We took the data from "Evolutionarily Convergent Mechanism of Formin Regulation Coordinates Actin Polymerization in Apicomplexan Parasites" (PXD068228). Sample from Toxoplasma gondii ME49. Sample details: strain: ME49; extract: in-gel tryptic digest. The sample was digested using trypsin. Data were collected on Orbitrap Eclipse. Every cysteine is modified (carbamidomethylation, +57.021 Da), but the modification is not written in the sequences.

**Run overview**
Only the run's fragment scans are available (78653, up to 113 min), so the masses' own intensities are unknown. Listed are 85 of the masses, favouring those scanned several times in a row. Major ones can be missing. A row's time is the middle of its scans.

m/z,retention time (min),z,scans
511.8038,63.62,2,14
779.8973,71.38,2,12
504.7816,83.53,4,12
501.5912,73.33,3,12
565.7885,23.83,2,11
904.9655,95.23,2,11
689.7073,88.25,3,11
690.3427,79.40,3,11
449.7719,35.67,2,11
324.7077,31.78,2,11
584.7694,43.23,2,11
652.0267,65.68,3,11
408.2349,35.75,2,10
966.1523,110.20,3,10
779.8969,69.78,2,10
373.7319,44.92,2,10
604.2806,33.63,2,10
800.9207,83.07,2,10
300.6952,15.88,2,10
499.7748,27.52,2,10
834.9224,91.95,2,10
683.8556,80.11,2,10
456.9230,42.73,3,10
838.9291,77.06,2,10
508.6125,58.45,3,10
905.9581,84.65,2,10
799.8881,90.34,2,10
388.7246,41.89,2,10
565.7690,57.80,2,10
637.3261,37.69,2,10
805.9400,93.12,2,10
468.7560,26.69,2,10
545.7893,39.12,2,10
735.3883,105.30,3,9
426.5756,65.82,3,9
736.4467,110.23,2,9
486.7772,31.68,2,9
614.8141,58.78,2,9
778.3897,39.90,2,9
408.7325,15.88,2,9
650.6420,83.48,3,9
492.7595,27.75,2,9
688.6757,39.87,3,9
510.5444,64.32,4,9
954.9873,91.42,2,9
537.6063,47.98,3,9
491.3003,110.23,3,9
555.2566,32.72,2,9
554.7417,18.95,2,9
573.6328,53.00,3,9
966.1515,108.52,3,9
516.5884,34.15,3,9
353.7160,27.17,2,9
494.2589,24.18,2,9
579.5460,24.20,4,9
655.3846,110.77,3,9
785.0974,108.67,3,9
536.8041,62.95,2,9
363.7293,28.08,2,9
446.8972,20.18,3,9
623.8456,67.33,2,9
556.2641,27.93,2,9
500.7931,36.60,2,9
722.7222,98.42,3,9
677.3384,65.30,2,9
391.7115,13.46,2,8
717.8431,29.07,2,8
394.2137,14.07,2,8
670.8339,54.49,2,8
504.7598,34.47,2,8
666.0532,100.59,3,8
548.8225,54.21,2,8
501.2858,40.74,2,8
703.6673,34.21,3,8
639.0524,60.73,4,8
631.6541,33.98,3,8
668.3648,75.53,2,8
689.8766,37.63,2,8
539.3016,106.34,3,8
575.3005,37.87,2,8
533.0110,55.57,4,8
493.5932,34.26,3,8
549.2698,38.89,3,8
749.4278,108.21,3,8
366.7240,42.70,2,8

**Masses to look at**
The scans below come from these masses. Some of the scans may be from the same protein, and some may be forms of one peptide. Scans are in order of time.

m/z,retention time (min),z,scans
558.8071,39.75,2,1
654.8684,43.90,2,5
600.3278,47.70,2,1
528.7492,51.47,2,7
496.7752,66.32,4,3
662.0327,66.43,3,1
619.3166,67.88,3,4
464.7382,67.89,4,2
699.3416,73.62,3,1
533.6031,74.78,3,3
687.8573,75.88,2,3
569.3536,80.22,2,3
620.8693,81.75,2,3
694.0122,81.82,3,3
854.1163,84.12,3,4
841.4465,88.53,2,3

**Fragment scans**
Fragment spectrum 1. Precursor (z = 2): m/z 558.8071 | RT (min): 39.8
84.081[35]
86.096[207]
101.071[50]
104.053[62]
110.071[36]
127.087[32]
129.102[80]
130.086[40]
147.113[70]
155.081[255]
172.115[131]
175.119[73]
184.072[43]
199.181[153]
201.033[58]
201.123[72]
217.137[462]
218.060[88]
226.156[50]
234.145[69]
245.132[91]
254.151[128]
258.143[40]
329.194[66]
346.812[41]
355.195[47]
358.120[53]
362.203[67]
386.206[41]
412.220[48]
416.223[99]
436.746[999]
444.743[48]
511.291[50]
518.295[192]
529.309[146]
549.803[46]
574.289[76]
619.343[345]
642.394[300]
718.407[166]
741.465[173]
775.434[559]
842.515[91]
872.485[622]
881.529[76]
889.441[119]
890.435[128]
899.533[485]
Proposed sequence: MLPGVTGVQSK (99%)
Source protein: Transmembrane protein (TGME49_213910, S8FC61)
Peak labels: 147.113 is y1, 234.145 is y2, 362.203 is y3, 518.295 is y5, 619.343 is y6, 718.407 is y7, 775.434 is y8, 872.485 is y9, 436.746 is y9(2+), 245.132 is b2, 129.102 is y1-H2O, 130.086 is y1-NH3, 217.137 is a2, 549.803 is prec-H2O(2+), 127.087 is PG-CO internal, 155.081 is PG internal, 201.123 is VT internal, 254.151 is PGV internal, 258.143 is GVT internal, 386.206 is TGVQ internal, 412.220 is PGVTG internal, 511.291 is PGVTGV internal, 84.081 is immonium K-NH3, 86.096 is immonium L/I, 101.071 is immonium Q, 104.053 is immonium M

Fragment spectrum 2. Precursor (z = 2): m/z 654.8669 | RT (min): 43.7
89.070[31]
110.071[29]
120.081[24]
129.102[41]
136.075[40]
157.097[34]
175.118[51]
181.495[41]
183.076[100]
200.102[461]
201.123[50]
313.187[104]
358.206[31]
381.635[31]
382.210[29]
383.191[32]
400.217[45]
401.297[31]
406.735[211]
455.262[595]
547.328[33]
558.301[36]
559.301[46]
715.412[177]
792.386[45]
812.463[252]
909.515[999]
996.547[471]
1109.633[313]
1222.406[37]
Proposed sequence: AQLSPPPASVVSR (99%)
Source protein: Transmembrane protein (TGME49_213910, S8FC61)
Peak labels: 175.118 is y1, 715.412 is y7, 358.206 is y7(2+), 812.463 is y8, 406.735 is y8(2+), 909.515 is y9, 455.262 is y9(2+), 996.547 is y10, 1109.633 is y11, 200.102 is b2, 313.187 is b3, 400.217 is b4, 183.076 is b2-NH3, 382.210 is b4-H2O, 383.191 is b4-NH3, 201.123 is LS internal

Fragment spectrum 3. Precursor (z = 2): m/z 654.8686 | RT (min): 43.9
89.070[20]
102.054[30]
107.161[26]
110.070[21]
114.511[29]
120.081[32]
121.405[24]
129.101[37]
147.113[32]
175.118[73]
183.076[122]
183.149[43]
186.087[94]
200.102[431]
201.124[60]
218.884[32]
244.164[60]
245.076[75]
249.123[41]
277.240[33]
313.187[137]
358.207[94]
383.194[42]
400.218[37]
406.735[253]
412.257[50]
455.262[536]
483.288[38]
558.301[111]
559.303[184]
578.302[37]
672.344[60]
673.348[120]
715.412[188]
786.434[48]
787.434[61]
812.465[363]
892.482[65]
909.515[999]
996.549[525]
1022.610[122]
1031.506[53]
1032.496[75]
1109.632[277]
The same precursor as scan 2 and at about the same time. Recurring here: scan 2's y7, y7(2+), y8, y8(2+), y9, y9(2+), y10 and y11.
Proposed sequence: AQLSPPPASVVSR (99%)
Source protein: Transmembrane protein (TGME49_213910, S8FC61)
Peak labels: 175.118 is y1, 715.412 is y7, 358.207 is y7(2+), 812.465 is y8, 406.735 is y8(2+), 909.515 is y9, 455.262 is y9(2+), 996.549 is y10, 1109.632 is y11, 200.102 is b2, 313.187 is b3, 400.218 is b4, 892.482 is y9-NH3, 183.076 is b2-NH3, 383.194 is b4-NH3, 201.124 is LS internal

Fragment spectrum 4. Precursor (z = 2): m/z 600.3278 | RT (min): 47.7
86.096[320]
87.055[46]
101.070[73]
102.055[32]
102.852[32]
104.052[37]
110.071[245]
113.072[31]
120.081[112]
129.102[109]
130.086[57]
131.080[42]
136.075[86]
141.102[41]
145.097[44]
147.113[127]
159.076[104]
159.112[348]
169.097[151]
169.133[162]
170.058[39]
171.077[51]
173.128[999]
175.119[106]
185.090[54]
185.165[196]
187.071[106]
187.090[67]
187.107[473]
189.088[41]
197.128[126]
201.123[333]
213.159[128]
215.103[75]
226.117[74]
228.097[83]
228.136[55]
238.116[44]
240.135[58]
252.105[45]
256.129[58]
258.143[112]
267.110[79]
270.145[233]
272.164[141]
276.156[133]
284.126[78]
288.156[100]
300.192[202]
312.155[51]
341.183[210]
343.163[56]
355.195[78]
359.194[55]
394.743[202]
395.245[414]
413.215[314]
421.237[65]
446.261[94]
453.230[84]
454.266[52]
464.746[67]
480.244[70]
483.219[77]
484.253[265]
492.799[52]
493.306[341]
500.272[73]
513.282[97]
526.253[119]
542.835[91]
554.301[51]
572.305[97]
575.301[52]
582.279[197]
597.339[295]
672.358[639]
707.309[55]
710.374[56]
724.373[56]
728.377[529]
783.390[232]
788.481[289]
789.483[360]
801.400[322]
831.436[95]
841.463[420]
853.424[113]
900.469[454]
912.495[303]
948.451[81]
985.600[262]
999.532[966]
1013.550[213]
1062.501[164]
Proposed sequence: SLSALMLAHEK (99%)
Source protein: Transmembrane protein (TGME49_213910, S8FC61)
Peak labels: 147.113 is y1, 276.156 is y2, 413.215 is y3, 484.253 is y4, 597.339 is y5, 728.377 is y6, 841.463 is y7, 421.237 is y7(2+), 912.495 is y8, 999.532 is y9, 500.272 is y9(2+), 201.123 is b2, 288.156 is b3, 359.194 is b4, 129.102 is y1-H2O, 130.086 is y1-NH3, 258.143 is y2-H2O, 710.374 is y6-H2O, 270.145 is b3-H2O, 341.183 is b4-H2O, 454.266 is b5-H2O, 173.128 is a2, 131.080 is SA-CO internal, 159.076 is SA internal, 267.110 is HE internal, 272.164 is LSA internal, 453.230 is MLAH internal, 86.096 is immonium L/I, 102.055 is immonium E, 104.052 is immonium M, 110.071 is immonium H

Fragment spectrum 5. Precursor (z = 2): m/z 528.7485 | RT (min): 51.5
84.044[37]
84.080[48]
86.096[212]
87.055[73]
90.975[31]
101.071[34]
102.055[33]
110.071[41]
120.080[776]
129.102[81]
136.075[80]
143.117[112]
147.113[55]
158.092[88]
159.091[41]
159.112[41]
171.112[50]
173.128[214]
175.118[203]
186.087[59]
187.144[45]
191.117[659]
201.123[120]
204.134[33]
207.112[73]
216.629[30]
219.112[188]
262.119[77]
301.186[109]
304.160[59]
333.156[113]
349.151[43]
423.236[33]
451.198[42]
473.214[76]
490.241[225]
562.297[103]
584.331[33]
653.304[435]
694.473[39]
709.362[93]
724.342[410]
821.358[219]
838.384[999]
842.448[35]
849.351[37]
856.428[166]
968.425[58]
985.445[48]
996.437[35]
Proposed sequence: AFNAYWER (99%)
Source protein: Transmembrane protein (TGME49_213910, S8FC61)
Peak labels: 175.118 is y1, 304.160 is y2, 490.241 is y3, 653.304 is y4, 724.342 is y5, 838.384 is y6, 985.445 is y7, 219.112 is b2, 333.156 is b3, 158.092 is y1-NH3, 473.214 is y3-NH3, 821.358 is y6-NH3, 968.425 is y7-NH3, 191.117 is a2, 186.087 is NA internal, 262.119 is FN internal, 349.151 is NAY internal, 84.044 is immonium E-H2O, 87.055 is immonium N, 102.055 is immonium E, 120.080 is immonium F, 136.075 is immonium Y, 159.091 is immonium W

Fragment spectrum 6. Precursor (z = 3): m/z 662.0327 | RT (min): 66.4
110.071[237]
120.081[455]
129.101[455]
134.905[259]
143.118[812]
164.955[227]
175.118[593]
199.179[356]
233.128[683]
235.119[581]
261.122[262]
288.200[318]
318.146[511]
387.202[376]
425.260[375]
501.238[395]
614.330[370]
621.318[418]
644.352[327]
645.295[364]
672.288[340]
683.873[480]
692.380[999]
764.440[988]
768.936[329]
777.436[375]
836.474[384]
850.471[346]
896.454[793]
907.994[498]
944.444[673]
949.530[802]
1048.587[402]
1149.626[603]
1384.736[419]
Proposed sequence: AVPYGLPHTVNAPLEHLR (99%)
Source protein: Transmembrane protein (TGME49_213910, S8FC61)
Peak labels: 175.118 is y1, 288.200 is y2, 425.260 is y3, 764.440 is y6, 949.530 is y8, 1048.587 is y9, 692.380 is y12(2+), 777.436 is y14(2+), 1149.626 is b11, 683.873 is y12-NH3(2+), 143.118 is a2, 233.128 is PY-CO internal, 235.119 is PH internal, 261.122 is PY internal, 318.146 is PYG internal, 110.071 is immonium H

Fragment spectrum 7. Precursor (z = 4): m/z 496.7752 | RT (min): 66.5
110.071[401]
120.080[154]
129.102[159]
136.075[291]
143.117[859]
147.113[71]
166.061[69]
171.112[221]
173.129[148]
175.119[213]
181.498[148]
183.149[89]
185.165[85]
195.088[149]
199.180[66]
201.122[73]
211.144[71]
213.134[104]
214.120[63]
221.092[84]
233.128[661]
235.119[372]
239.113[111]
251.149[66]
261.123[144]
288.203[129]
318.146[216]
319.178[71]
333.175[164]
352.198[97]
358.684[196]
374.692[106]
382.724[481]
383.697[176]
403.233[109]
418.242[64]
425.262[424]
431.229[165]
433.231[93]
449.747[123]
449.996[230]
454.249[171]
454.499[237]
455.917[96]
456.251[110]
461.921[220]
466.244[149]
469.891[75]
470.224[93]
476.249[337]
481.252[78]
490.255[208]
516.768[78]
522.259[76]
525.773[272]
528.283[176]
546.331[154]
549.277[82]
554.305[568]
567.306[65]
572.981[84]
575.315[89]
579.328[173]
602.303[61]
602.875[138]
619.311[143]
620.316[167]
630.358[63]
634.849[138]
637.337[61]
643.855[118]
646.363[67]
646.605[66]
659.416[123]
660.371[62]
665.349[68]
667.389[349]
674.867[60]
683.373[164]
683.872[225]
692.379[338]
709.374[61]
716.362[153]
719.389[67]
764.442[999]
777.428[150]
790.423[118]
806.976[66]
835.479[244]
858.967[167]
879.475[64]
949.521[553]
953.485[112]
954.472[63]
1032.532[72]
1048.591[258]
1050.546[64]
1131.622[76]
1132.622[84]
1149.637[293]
The same neutral mass as scan 6, at another charge and at about the same time. The peaks in common include that scan's y1, y2, y3, y6, y8, y9, y12(2+) and y14(2+).
Proposed sequence: AVPYGLPHTVNAPLEHLR (99%)
Source protein: Transmembrane protein (TGME49_213910, S8FC61)
Peak labels: 175.119 is y1, 288.203 is y2, 425.262 is y3, 213.134 is y3(2+), 554.305 is y4, 667.389 is y5, 764.442 is y6, 382.724 is y6(2+), 835.479 is y7, 418.242 is y7(2+), 949.521 is y8, 1048.591 is y9, 1149.637 is y10, 643.855 is y11(2+), 692.379 is y12(2+), 461.921 is y12(3+), 777.428 is y14(2+), 858.967 is y15(2+), 572.981 is y15(3+), 454.249 is y16(4+), 171.112 is b2, 431.229 is b4, 1131.622 is y10-H2O, 634.849 is y11-H2O(2+), 683.373 is y12-H2O(2+), 683.872 is y12-NH3(2+), 143.117 is a2, 403.233 is a4, 173.129 is TV-CO internal, 183.149 is LP-CO internal, 201.122 is TV internal, 211.144 is LP internal, 214.120 is VN internal, 221.092 is YG internal, 233.128 is PY-CO internal, 235.119 is PH internal, 239.113 is HT internal, 251.149 is HL internal, 261.123 is PY internal, 318.146 is PYG internal, 528.283 is PYGLP internal, 549.277 is PHTVN internal, 620.316 is PHTVNA internal, 110.071 is immonium H, 136.075 is immonium Y, 454.499 is y16(4+)+i, 1132.622 is y10-H2O+i

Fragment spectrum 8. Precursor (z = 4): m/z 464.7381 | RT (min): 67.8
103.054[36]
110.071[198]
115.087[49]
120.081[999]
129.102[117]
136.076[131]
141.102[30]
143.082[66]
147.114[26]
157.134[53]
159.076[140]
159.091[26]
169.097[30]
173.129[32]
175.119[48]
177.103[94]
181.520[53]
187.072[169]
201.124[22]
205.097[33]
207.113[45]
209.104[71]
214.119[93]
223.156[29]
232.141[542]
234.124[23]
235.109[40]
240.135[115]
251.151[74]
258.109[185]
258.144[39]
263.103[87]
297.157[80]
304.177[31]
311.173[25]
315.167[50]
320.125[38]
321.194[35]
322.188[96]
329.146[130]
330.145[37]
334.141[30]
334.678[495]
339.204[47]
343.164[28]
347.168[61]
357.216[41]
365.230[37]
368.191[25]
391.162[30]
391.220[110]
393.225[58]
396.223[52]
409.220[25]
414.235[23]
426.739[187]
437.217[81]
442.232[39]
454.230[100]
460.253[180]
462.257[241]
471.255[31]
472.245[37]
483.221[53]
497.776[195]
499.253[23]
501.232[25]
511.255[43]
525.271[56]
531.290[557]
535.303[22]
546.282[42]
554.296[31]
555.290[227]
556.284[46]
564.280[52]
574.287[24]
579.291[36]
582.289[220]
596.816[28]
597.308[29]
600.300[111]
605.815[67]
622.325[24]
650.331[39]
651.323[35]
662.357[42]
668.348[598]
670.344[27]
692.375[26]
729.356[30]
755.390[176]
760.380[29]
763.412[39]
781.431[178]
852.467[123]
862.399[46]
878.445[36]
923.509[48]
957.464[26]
Proposed sequence: EKVDAGFDAAALHALDGR (99%)
Source protein: Transmembrane protein (TGME49_213910, S8FC61)
Peak labels: 175.119 is y1, 232.141 is y2, 347.168 is y3, 460.253 is y4, 531.290 is y5, 668.348 is y6, 334.678 is y6(2+), 781.431 is y7, 391.220 is y7(2+), 852.467 is y8, 426.739 is y8(2+), 923.509 is y9, 462.257 is y9(2+), 497.776 is y10(2+), 555.290 is y11(2+), 258.144 is b2, 357.216 is b3, 472.245 is b4, 600.300 is b6, 862.399 is b8, 755.390 is b15(2+), 330.145 is y3-NH3, 651.323 is y6-NH3, 546.282 is y11-H2O(2+), 240.135 is b2-H2O, 339.204 is b3-H2O, 454.230 is b4-H2O, 525.271 is b5-H2O, 582.289 is b6-H2O, 729.356 is b7-H2O, 115.087 is AA-CO internal, 143.082 is AA internal, 159.076 is DA-CO internal, 177.103 is GF-CO internal, 187.072 is DA internal, 205.097 is GF internal, 209.104 is HA internal, 214.119 is AAA internal, 223.156 is LH-CO internal, 235.109 is FD-CO internal, 251.151 is LH internal, 258.109 is DAA internal, 263.103 is FD internal, 320.125 is GFD internal, 322.188 is ALH internal, 329.146 is DAAA internal, 334.141 is FDA internal, 343.164 is VDAG internal, 391.162 is DAGF internal, 393.225 is AALH internal, 414.235 is KVDA internal, 437.217 is HALD internal, 110.071 is immonium H, 120.081 is immonium F

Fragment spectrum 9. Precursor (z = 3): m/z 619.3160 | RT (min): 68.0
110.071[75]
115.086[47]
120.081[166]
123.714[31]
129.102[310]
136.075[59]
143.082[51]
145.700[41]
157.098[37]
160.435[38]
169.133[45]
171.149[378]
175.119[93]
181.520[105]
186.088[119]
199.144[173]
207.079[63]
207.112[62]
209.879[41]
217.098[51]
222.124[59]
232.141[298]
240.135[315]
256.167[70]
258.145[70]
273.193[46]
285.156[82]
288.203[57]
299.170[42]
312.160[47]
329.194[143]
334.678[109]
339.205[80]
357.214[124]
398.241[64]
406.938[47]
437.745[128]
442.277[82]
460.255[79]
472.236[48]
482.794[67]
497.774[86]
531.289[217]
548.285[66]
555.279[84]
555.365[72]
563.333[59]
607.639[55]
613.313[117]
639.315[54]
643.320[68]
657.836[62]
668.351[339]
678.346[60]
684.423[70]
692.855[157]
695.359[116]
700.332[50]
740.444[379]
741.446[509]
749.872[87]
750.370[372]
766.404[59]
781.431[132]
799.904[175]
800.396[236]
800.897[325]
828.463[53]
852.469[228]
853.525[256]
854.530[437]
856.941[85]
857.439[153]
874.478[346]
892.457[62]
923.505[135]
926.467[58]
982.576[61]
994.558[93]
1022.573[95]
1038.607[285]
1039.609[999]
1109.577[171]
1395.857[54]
Same neutral mass as scan 8, in a different charge state and at about the same time. The peaks in common include that scan's y5, y6, y6(2+), y7, y8, y9, y10(2+) and y11(2+).
Proposed sequence: EKVDAGFDAAALHALDGR (99%)
Source protein: Transmembrane protein (TGME49_213910, S8FC61)
Peak labels: 175.119 is y1, 232.141 is y2, 460.255 is y4, 531.289 is y5, 668.351 is y6, 334.678 is y6(2+), 781.431 is y7, 852.469 is y8, 923.505 is y9, 994.558 is y10, 497.774 is y10(2+), 1109.577 is y11, 555.279 is y11(2+), 692.855 is y14(2+), 750.370 is y15(2+), 799.904 is y16(2+), 258.145 is b2, 357.214 is b3, 472.236 is b4, 240.135 is b2-H2O, 339.205 is b3-H2O, 613.313 is prec-H2O(3+), 256.167 is AAL internal, 110.071 is immonium H, 120.081 is immonium F

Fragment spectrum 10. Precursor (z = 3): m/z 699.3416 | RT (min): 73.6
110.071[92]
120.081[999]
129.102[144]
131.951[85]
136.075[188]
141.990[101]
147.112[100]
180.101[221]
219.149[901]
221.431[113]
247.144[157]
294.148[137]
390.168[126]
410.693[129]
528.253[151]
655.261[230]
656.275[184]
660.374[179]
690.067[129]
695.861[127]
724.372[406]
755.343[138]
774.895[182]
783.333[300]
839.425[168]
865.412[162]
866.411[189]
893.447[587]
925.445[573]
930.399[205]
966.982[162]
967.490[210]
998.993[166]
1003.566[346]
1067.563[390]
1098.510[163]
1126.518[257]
Proposed sequence: VFGDESTGVHPFVPVAYM[+15.9949]K (99%)
Source protein: Transmembrane protein (TGME49_213910, S8FC61)
Peak labels: 147.112 is y1, 294.148 is y2, 528.253 is y4, 724.372 is y6, 1067.563 is y9, 774.895 is y14(2+), 839.425 is y15(2+), 925.445 is y17(2+), 998.993 is y18(2+), 247.144 is b2, 1126.518 is b11, 129.102 is y1-H2O, 660.374 is y6-CH4SO, 1003.566 is y9-CH4SO, 893.447 is y17-CH4SO(2+), 966.982 is y18-CH4SO(2+), 219.149 is a2, 110.071 is immonium H, 120.081 is immonium F, 136.075 is immonium Y, 967.490 is y18-CH4SO(2+)+i

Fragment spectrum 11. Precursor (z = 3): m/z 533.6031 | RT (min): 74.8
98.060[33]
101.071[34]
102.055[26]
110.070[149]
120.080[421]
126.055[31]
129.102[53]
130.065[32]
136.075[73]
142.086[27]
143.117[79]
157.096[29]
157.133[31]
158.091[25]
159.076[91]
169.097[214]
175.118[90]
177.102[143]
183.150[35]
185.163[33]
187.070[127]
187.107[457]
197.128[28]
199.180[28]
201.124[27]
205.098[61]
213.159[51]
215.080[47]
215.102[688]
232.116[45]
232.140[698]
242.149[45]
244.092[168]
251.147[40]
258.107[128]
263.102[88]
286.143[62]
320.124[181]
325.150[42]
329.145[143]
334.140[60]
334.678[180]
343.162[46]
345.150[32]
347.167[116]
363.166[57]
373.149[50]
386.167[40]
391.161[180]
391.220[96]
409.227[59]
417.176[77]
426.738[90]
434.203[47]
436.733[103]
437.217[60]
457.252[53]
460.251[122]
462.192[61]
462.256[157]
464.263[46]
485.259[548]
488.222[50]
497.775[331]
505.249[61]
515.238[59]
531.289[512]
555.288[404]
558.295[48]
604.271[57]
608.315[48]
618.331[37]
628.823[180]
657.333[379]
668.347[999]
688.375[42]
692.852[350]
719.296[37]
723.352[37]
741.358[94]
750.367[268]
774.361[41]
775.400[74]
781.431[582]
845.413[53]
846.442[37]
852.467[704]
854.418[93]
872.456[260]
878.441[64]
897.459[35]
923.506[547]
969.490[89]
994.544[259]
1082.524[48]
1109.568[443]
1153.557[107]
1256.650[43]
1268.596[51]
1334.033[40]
Compared with scan 8, this peptide measures about 257.14 Da lighter. Recurring here: scan 8's y7, y7(2+), y8, y8(2+), y9, y9(2+), y10(2+) and y11(2+). Shifted by that mass: scan 8's b4 to 215.102 (b2 here), b6 to 343.162 (b4 here).
Proposed sequence: VDAGFDAAALHALDGR (99%)
Source protein: Transmembrane protein (TGME49_213910, S8FC61)
Peak labels: 175.118 is y1, 232.140 is y2, 347.167 is y3, 460.251 is y4, 531.289 is y5, 668.347 is y6, 334.678 is y6(2+), 781.431 is y7, 391.220 is y7(2+), 852.467 is y8, 426.738 is y8(2+), 923.506 is y9, 462.256 is y9(2+), 994.544 is y10, 497.775 is y10(2+), 1109.568 is y11, 555.288 is y11(2+), 628.823 is y12(2+), 657.333 is y13(2+), 692.852 is y14(2+), 750.367 is y15(2+), 215.102 is b2, 286.143 is b3, 343.162 is b4, 158.091 is y1-NH3, 741.358 is y15-H2O(2+), 325.150 is b4-H2O, 187.107 is a2, 159.076 is DA-CO internal, 177.102 is GF-CO internal, 187.070 is DA internal, 205.098 is GF internal, 244.092 is DAG internal, 258.107 is DAA internal, 263.102 is FD internal, 320.124 is GFD internal, 329.145 is DAAA internal, 334.140 is FDA internal, 391.161 is DAGF internal, 437.217 is HALD internal, 110.070 is immonium H, 120.080 is immonium F

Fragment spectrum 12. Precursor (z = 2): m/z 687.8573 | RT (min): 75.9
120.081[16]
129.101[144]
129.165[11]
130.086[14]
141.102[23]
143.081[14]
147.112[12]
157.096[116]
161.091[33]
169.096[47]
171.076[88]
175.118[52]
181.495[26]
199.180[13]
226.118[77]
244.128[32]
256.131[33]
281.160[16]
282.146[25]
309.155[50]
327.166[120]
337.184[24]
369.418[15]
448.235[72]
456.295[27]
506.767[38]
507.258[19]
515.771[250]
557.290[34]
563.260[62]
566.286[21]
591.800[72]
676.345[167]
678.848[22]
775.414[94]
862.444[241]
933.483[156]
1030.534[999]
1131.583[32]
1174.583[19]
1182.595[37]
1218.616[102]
Proposed sequence: GVSTPASVLDCLR (99%)
Source protein: Transmembrane protein (TGME49_213910, S8FC61)
Peak labels: 175.118 is y1, 448.235 is y3, 563.260 is y4, 676.345 is y5, 775.414 is y6, 862.444 is y7, 933.483 is y8, 1030.534 is y9, 515.771 is y9(2+), 1131.583 is y10, 1218.616 is y11, 157.096 is b2, 244.128 is b3, 506.767 is y9-H2O(2+), 507.258 is y9-NH3(2+), 557.290 is y10-H2O(2+), 226.118 is b3-H2O, 327.166 is b4-H2O, 129.101 is a2, 678.848 is prec-H2O(2+), 141.102 is PA-CO internal, 169.096 is PA internal, 256.131 is PAS internal

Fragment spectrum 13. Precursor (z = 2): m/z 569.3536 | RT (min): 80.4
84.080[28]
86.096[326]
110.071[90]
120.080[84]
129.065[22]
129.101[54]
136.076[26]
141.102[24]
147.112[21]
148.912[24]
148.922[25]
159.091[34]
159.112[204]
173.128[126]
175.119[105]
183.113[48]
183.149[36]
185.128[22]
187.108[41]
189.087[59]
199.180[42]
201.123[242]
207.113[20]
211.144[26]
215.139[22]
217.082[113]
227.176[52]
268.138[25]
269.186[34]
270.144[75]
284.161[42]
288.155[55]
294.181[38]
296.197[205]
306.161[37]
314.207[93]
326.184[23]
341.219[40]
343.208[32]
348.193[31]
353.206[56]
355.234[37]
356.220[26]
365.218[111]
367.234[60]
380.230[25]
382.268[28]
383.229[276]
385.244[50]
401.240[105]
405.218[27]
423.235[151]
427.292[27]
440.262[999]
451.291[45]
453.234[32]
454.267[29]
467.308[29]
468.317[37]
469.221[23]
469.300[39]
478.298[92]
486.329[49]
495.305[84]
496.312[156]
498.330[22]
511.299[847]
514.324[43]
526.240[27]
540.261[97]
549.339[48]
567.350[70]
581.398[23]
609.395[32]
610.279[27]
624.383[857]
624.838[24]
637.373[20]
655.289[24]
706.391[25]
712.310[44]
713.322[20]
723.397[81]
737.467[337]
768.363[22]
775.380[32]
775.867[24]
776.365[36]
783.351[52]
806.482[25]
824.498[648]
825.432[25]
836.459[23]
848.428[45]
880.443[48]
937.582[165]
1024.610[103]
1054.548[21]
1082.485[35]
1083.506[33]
Proposed sequence: LSLSLLAPPAR (99%)
Source protein: Transmembrane protein (TGME49_213910, S8FC61)
Peak labels: 175.119 is y1, 343.208 is y3, 440.262 is y4, 511.299 is y5, 624.383 is y6, 737.467 is y7, 824.498 is y8, 937.582 is y9, 1024.610 is y10, 201.123 is b2, 314.207 is b3, 401.240 is b4, 514.324 is b5, 326.184 is y3-NH3, 423.235 is y4-NH3, 806.482 is y8-H2O, 183.113 is b2-H2O, 296.197 is b3-H2O, 383.229 is b4-H2O, 496.312 is b5-H2O, 609.395 is b6-H2O, 173.128 is a2, 486.329 is a5, 185.128 is LA internal, 199.180 is LL-CO internal, 227.176 is LL internal, 270.144 is SLS-H2O internal, 288.155 is SLS internal, 385.244 is SLLA internal, 427.292 is LSLL internal, 86.096 is immonium L/I

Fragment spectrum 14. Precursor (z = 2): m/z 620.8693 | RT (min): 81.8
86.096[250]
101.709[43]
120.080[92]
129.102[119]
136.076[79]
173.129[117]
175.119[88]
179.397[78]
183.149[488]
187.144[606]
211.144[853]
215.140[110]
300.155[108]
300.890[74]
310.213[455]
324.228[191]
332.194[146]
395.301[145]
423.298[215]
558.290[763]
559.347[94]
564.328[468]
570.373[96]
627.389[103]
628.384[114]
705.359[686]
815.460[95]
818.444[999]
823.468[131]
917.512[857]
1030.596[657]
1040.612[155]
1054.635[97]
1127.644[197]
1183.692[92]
Proposed sequence: IPLVIFPEGQK (99%)
Source protein: Transmembrane protein (TGME49_213910, S8FC61)
Peak labels: 332.194 is y3, 558.290 is y5, 705.359 is y6, 818.444 is y7, 917.512 is y8, 1030.596 is y9, 1127.644 is y10, 564.328 is y10(2+), 211.144 is b2, 324.228 is b3, 423.298 is b4, 129.102 is y1-H2O, 183.149 is a2, 395.301 is a4, 310.213 is PLV internal, 86.096 is immonium L/I, 120.080 is immonium F

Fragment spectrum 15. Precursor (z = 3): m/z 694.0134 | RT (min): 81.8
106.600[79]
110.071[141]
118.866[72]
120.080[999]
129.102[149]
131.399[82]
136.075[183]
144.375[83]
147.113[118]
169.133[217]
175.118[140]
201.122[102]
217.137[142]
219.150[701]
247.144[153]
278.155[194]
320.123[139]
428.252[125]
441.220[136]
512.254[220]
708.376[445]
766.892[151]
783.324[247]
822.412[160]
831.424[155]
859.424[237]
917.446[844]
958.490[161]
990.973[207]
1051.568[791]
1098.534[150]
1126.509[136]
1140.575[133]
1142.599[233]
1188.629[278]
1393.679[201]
Relative to scan 10, the neutral mass is about 15.98 Da lighter. Shared peaks include scan 10's b2, b11 and y1. Shifted by that mass, divided by the ion's charge: scan 10's y2 to 278.155, y6 to 708.376, y9 to 1051.568, y14(2+) to 766.892, y15(2+) to 831.424.
Proposed sequence: VFGDESTGVHPFVPVAYMK (99%)
Source protein: Transmembrane protein (TGME49_213910, S8FC61)
Peak labels: 147.113 is y1, 278.155 is y2, 441.220 is y3, 512.254 is y4, 708.376 is y6, 1051.568 is y9, 1188.629 is y10, 766.892 is y14(2+), 831.424 is y15(2+), 917.446 is y17(2+), 990.973 is y18(2+), 247.144 is b2, 1126.509 is b11, 129.102 is y1-H2O, 822.412 is y15-H2O(2+), 219.150 is a2, 320.123 is FGD internal, 110.071 is immonium H, 120.080 is immonium F, 136.075 is immonium Y

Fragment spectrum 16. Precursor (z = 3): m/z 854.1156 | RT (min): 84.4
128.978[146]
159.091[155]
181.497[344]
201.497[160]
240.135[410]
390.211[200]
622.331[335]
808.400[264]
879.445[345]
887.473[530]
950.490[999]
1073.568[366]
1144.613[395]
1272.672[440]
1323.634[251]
Proposed sequence: AHGVSAVWAAPAAVQASVQQQLQSR (90%)
Source protein: Transmembrane protein (TGME49_213910, S8FC61)
Peak labels: 390.211 is y3, 887.473 is y7, 1073.568 is y9, 1144.613 is y10, 1272.672 is y11, 622.331 is b7, 808.400 is b8, 879.445 is b9, 950.490 is b10, 240.135 is AAP internal, 159.091 is immonium W

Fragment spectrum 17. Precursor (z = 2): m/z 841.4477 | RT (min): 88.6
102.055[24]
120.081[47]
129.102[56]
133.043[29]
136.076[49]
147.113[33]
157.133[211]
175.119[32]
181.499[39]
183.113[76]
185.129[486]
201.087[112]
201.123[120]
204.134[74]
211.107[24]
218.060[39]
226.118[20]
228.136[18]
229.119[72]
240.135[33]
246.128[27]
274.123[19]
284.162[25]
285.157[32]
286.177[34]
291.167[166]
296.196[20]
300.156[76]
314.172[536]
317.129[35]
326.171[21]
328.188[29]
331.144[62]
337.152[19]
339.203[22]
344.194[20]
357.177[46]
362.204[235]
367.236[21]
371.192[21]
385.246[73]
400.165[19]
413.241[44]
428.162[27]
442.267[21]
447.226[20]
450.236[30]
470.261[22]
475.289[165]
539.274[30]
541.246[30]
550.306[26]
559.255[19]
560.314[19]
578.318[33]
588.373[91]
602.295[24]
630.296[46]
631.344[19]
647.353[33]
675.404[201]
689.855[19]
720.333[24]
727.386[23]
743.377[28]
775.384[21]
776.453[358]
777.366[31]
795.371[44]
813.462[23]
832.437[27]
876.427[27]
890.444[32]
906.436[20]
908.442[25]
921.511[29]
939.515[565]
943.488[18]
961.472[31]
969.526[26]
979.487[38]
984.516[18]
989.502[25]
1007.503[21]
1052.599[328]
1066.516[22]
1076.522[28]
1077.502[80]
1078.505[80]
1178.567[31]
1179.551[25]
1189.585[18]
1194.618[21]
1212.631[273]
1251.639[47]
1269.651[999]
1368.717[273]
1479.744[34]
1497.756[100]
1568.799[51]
Proposed sequence: IAEVGCLYTSLLASGK (99%)
Source protein: Transmembrane protein (TGME49_213910, S8FC61)
Peak labels: 147.113 is y1, 204.134 is y2, 291.167 is y3, 362.204 is y4, 475.289 is y5, 588.373 is y6, 675.404 is y7, 776.453 is y8, 939.515 is y9, 1052.599 is y10, 1212.631 is y11, 1269.651 is y12, 1368.717 is y13, 1497.756 is y14, 1568.799 is y15, 185.129 is b2, 314.172 is b3, 413.241 is b4, 470.261 is b5, 630.296 is b6, 743.377 is b7, 906.436 is b8, 129.102 is y1-H2O, 344.194 is y4-H2O, 921.511 is y9-H2O, 1194.618 is y11-H2O, 1251.639 is y12-H2O, 1479.744 is y14-H2O, 1189.585 is b11-H2O, 157.133 is a2, 286.177 is a3, 385.246 is a4, 442.267 is a5, 602.295 is a6, 832.437 is prec-H2O(2+), 183.113 is SL-H2O internal, 201.087 is AE internal, 201.123 is SL internal, 211.107 is EV-H2O internal, 218.060 is GC internal, 229.119 is EV internal, 246.128 is CL-CO internal, 274.123 is CL internal, 300.156 is AEV internal, 317.129 is VGC internal, 331.144 is GCL internal, 357.177 is AEVG internal, 102.055 is immonium E, 133.043 is immonium C(cam), 136.076 is immonium Y

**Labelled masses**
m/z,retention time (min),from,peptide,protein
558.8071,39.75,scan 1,MLPGVTGVQSK,Transmembrane protein (S8FC61)
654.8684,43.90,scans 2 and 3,AQLSPPPASVVSR,Transmembrane protein (S8FC61)
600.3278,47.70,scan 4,SLSALMLAHEK,Transmembrane protein (S8FC61)
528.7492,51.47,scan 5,AFNAYWER,Transmembrane protein (S8FC61)
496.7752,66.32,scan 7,AVPYGLPHTVNAPLEHLR,Transmembrane protein (S8FC61)
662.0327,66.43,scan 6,AVPYGLPHTVNAPLEHLR,Transmembrane protein (S8FC61)
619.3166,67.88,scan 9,EKVDAGFDAAALHALDGR,Transmembrane protein (S8FC61)
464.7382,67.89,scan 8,EKVDAGFDAAALHALDGR,Transmembrane protein (S8FC61)
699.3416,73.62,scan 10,VFGDESTGVHPFVPVAYM[+15.9949]K,Transmembrane protein (S8FC61)
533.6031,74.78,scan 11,VDAGFDAAALHALDGR,Transmembrane protein (S8FC61)
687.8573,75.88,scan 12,GVSTPASVLDCLR,Transmembrane protein (S8FC61)
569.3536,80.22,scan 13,LSLSLLAPPAR,Transmembrane protein (S8FC61)
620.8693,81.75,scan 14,IPLVIFPEGQK,Transmembrane protein (S8FC61)
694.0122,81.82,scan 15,VFGDESTGVHPFVPVAYMK,Transmembrane protein (S8FC61)
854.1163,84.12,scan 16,AHGVSAVWAAPAAVQASVQQQLQSR,Transmembrane protein (S8FC61)
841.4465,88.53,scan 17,IAEVGCLYTSLLASGK,Transmembrane protein (S8FC61)

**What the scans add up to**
- Scans 1, 2, 3, 4, 5, 6, 7, 8, 9, 10, 11, 12, 13, 14, 15, 16 and 17: 13 peptides of Transmembrane protein (TGME49_213910, S8FC61). These scans cover residues 6-37, 89-99, 214-224, 230-240, 262-295, 302-319, 326-363, 369-379 and 386-393 of its 403 residues.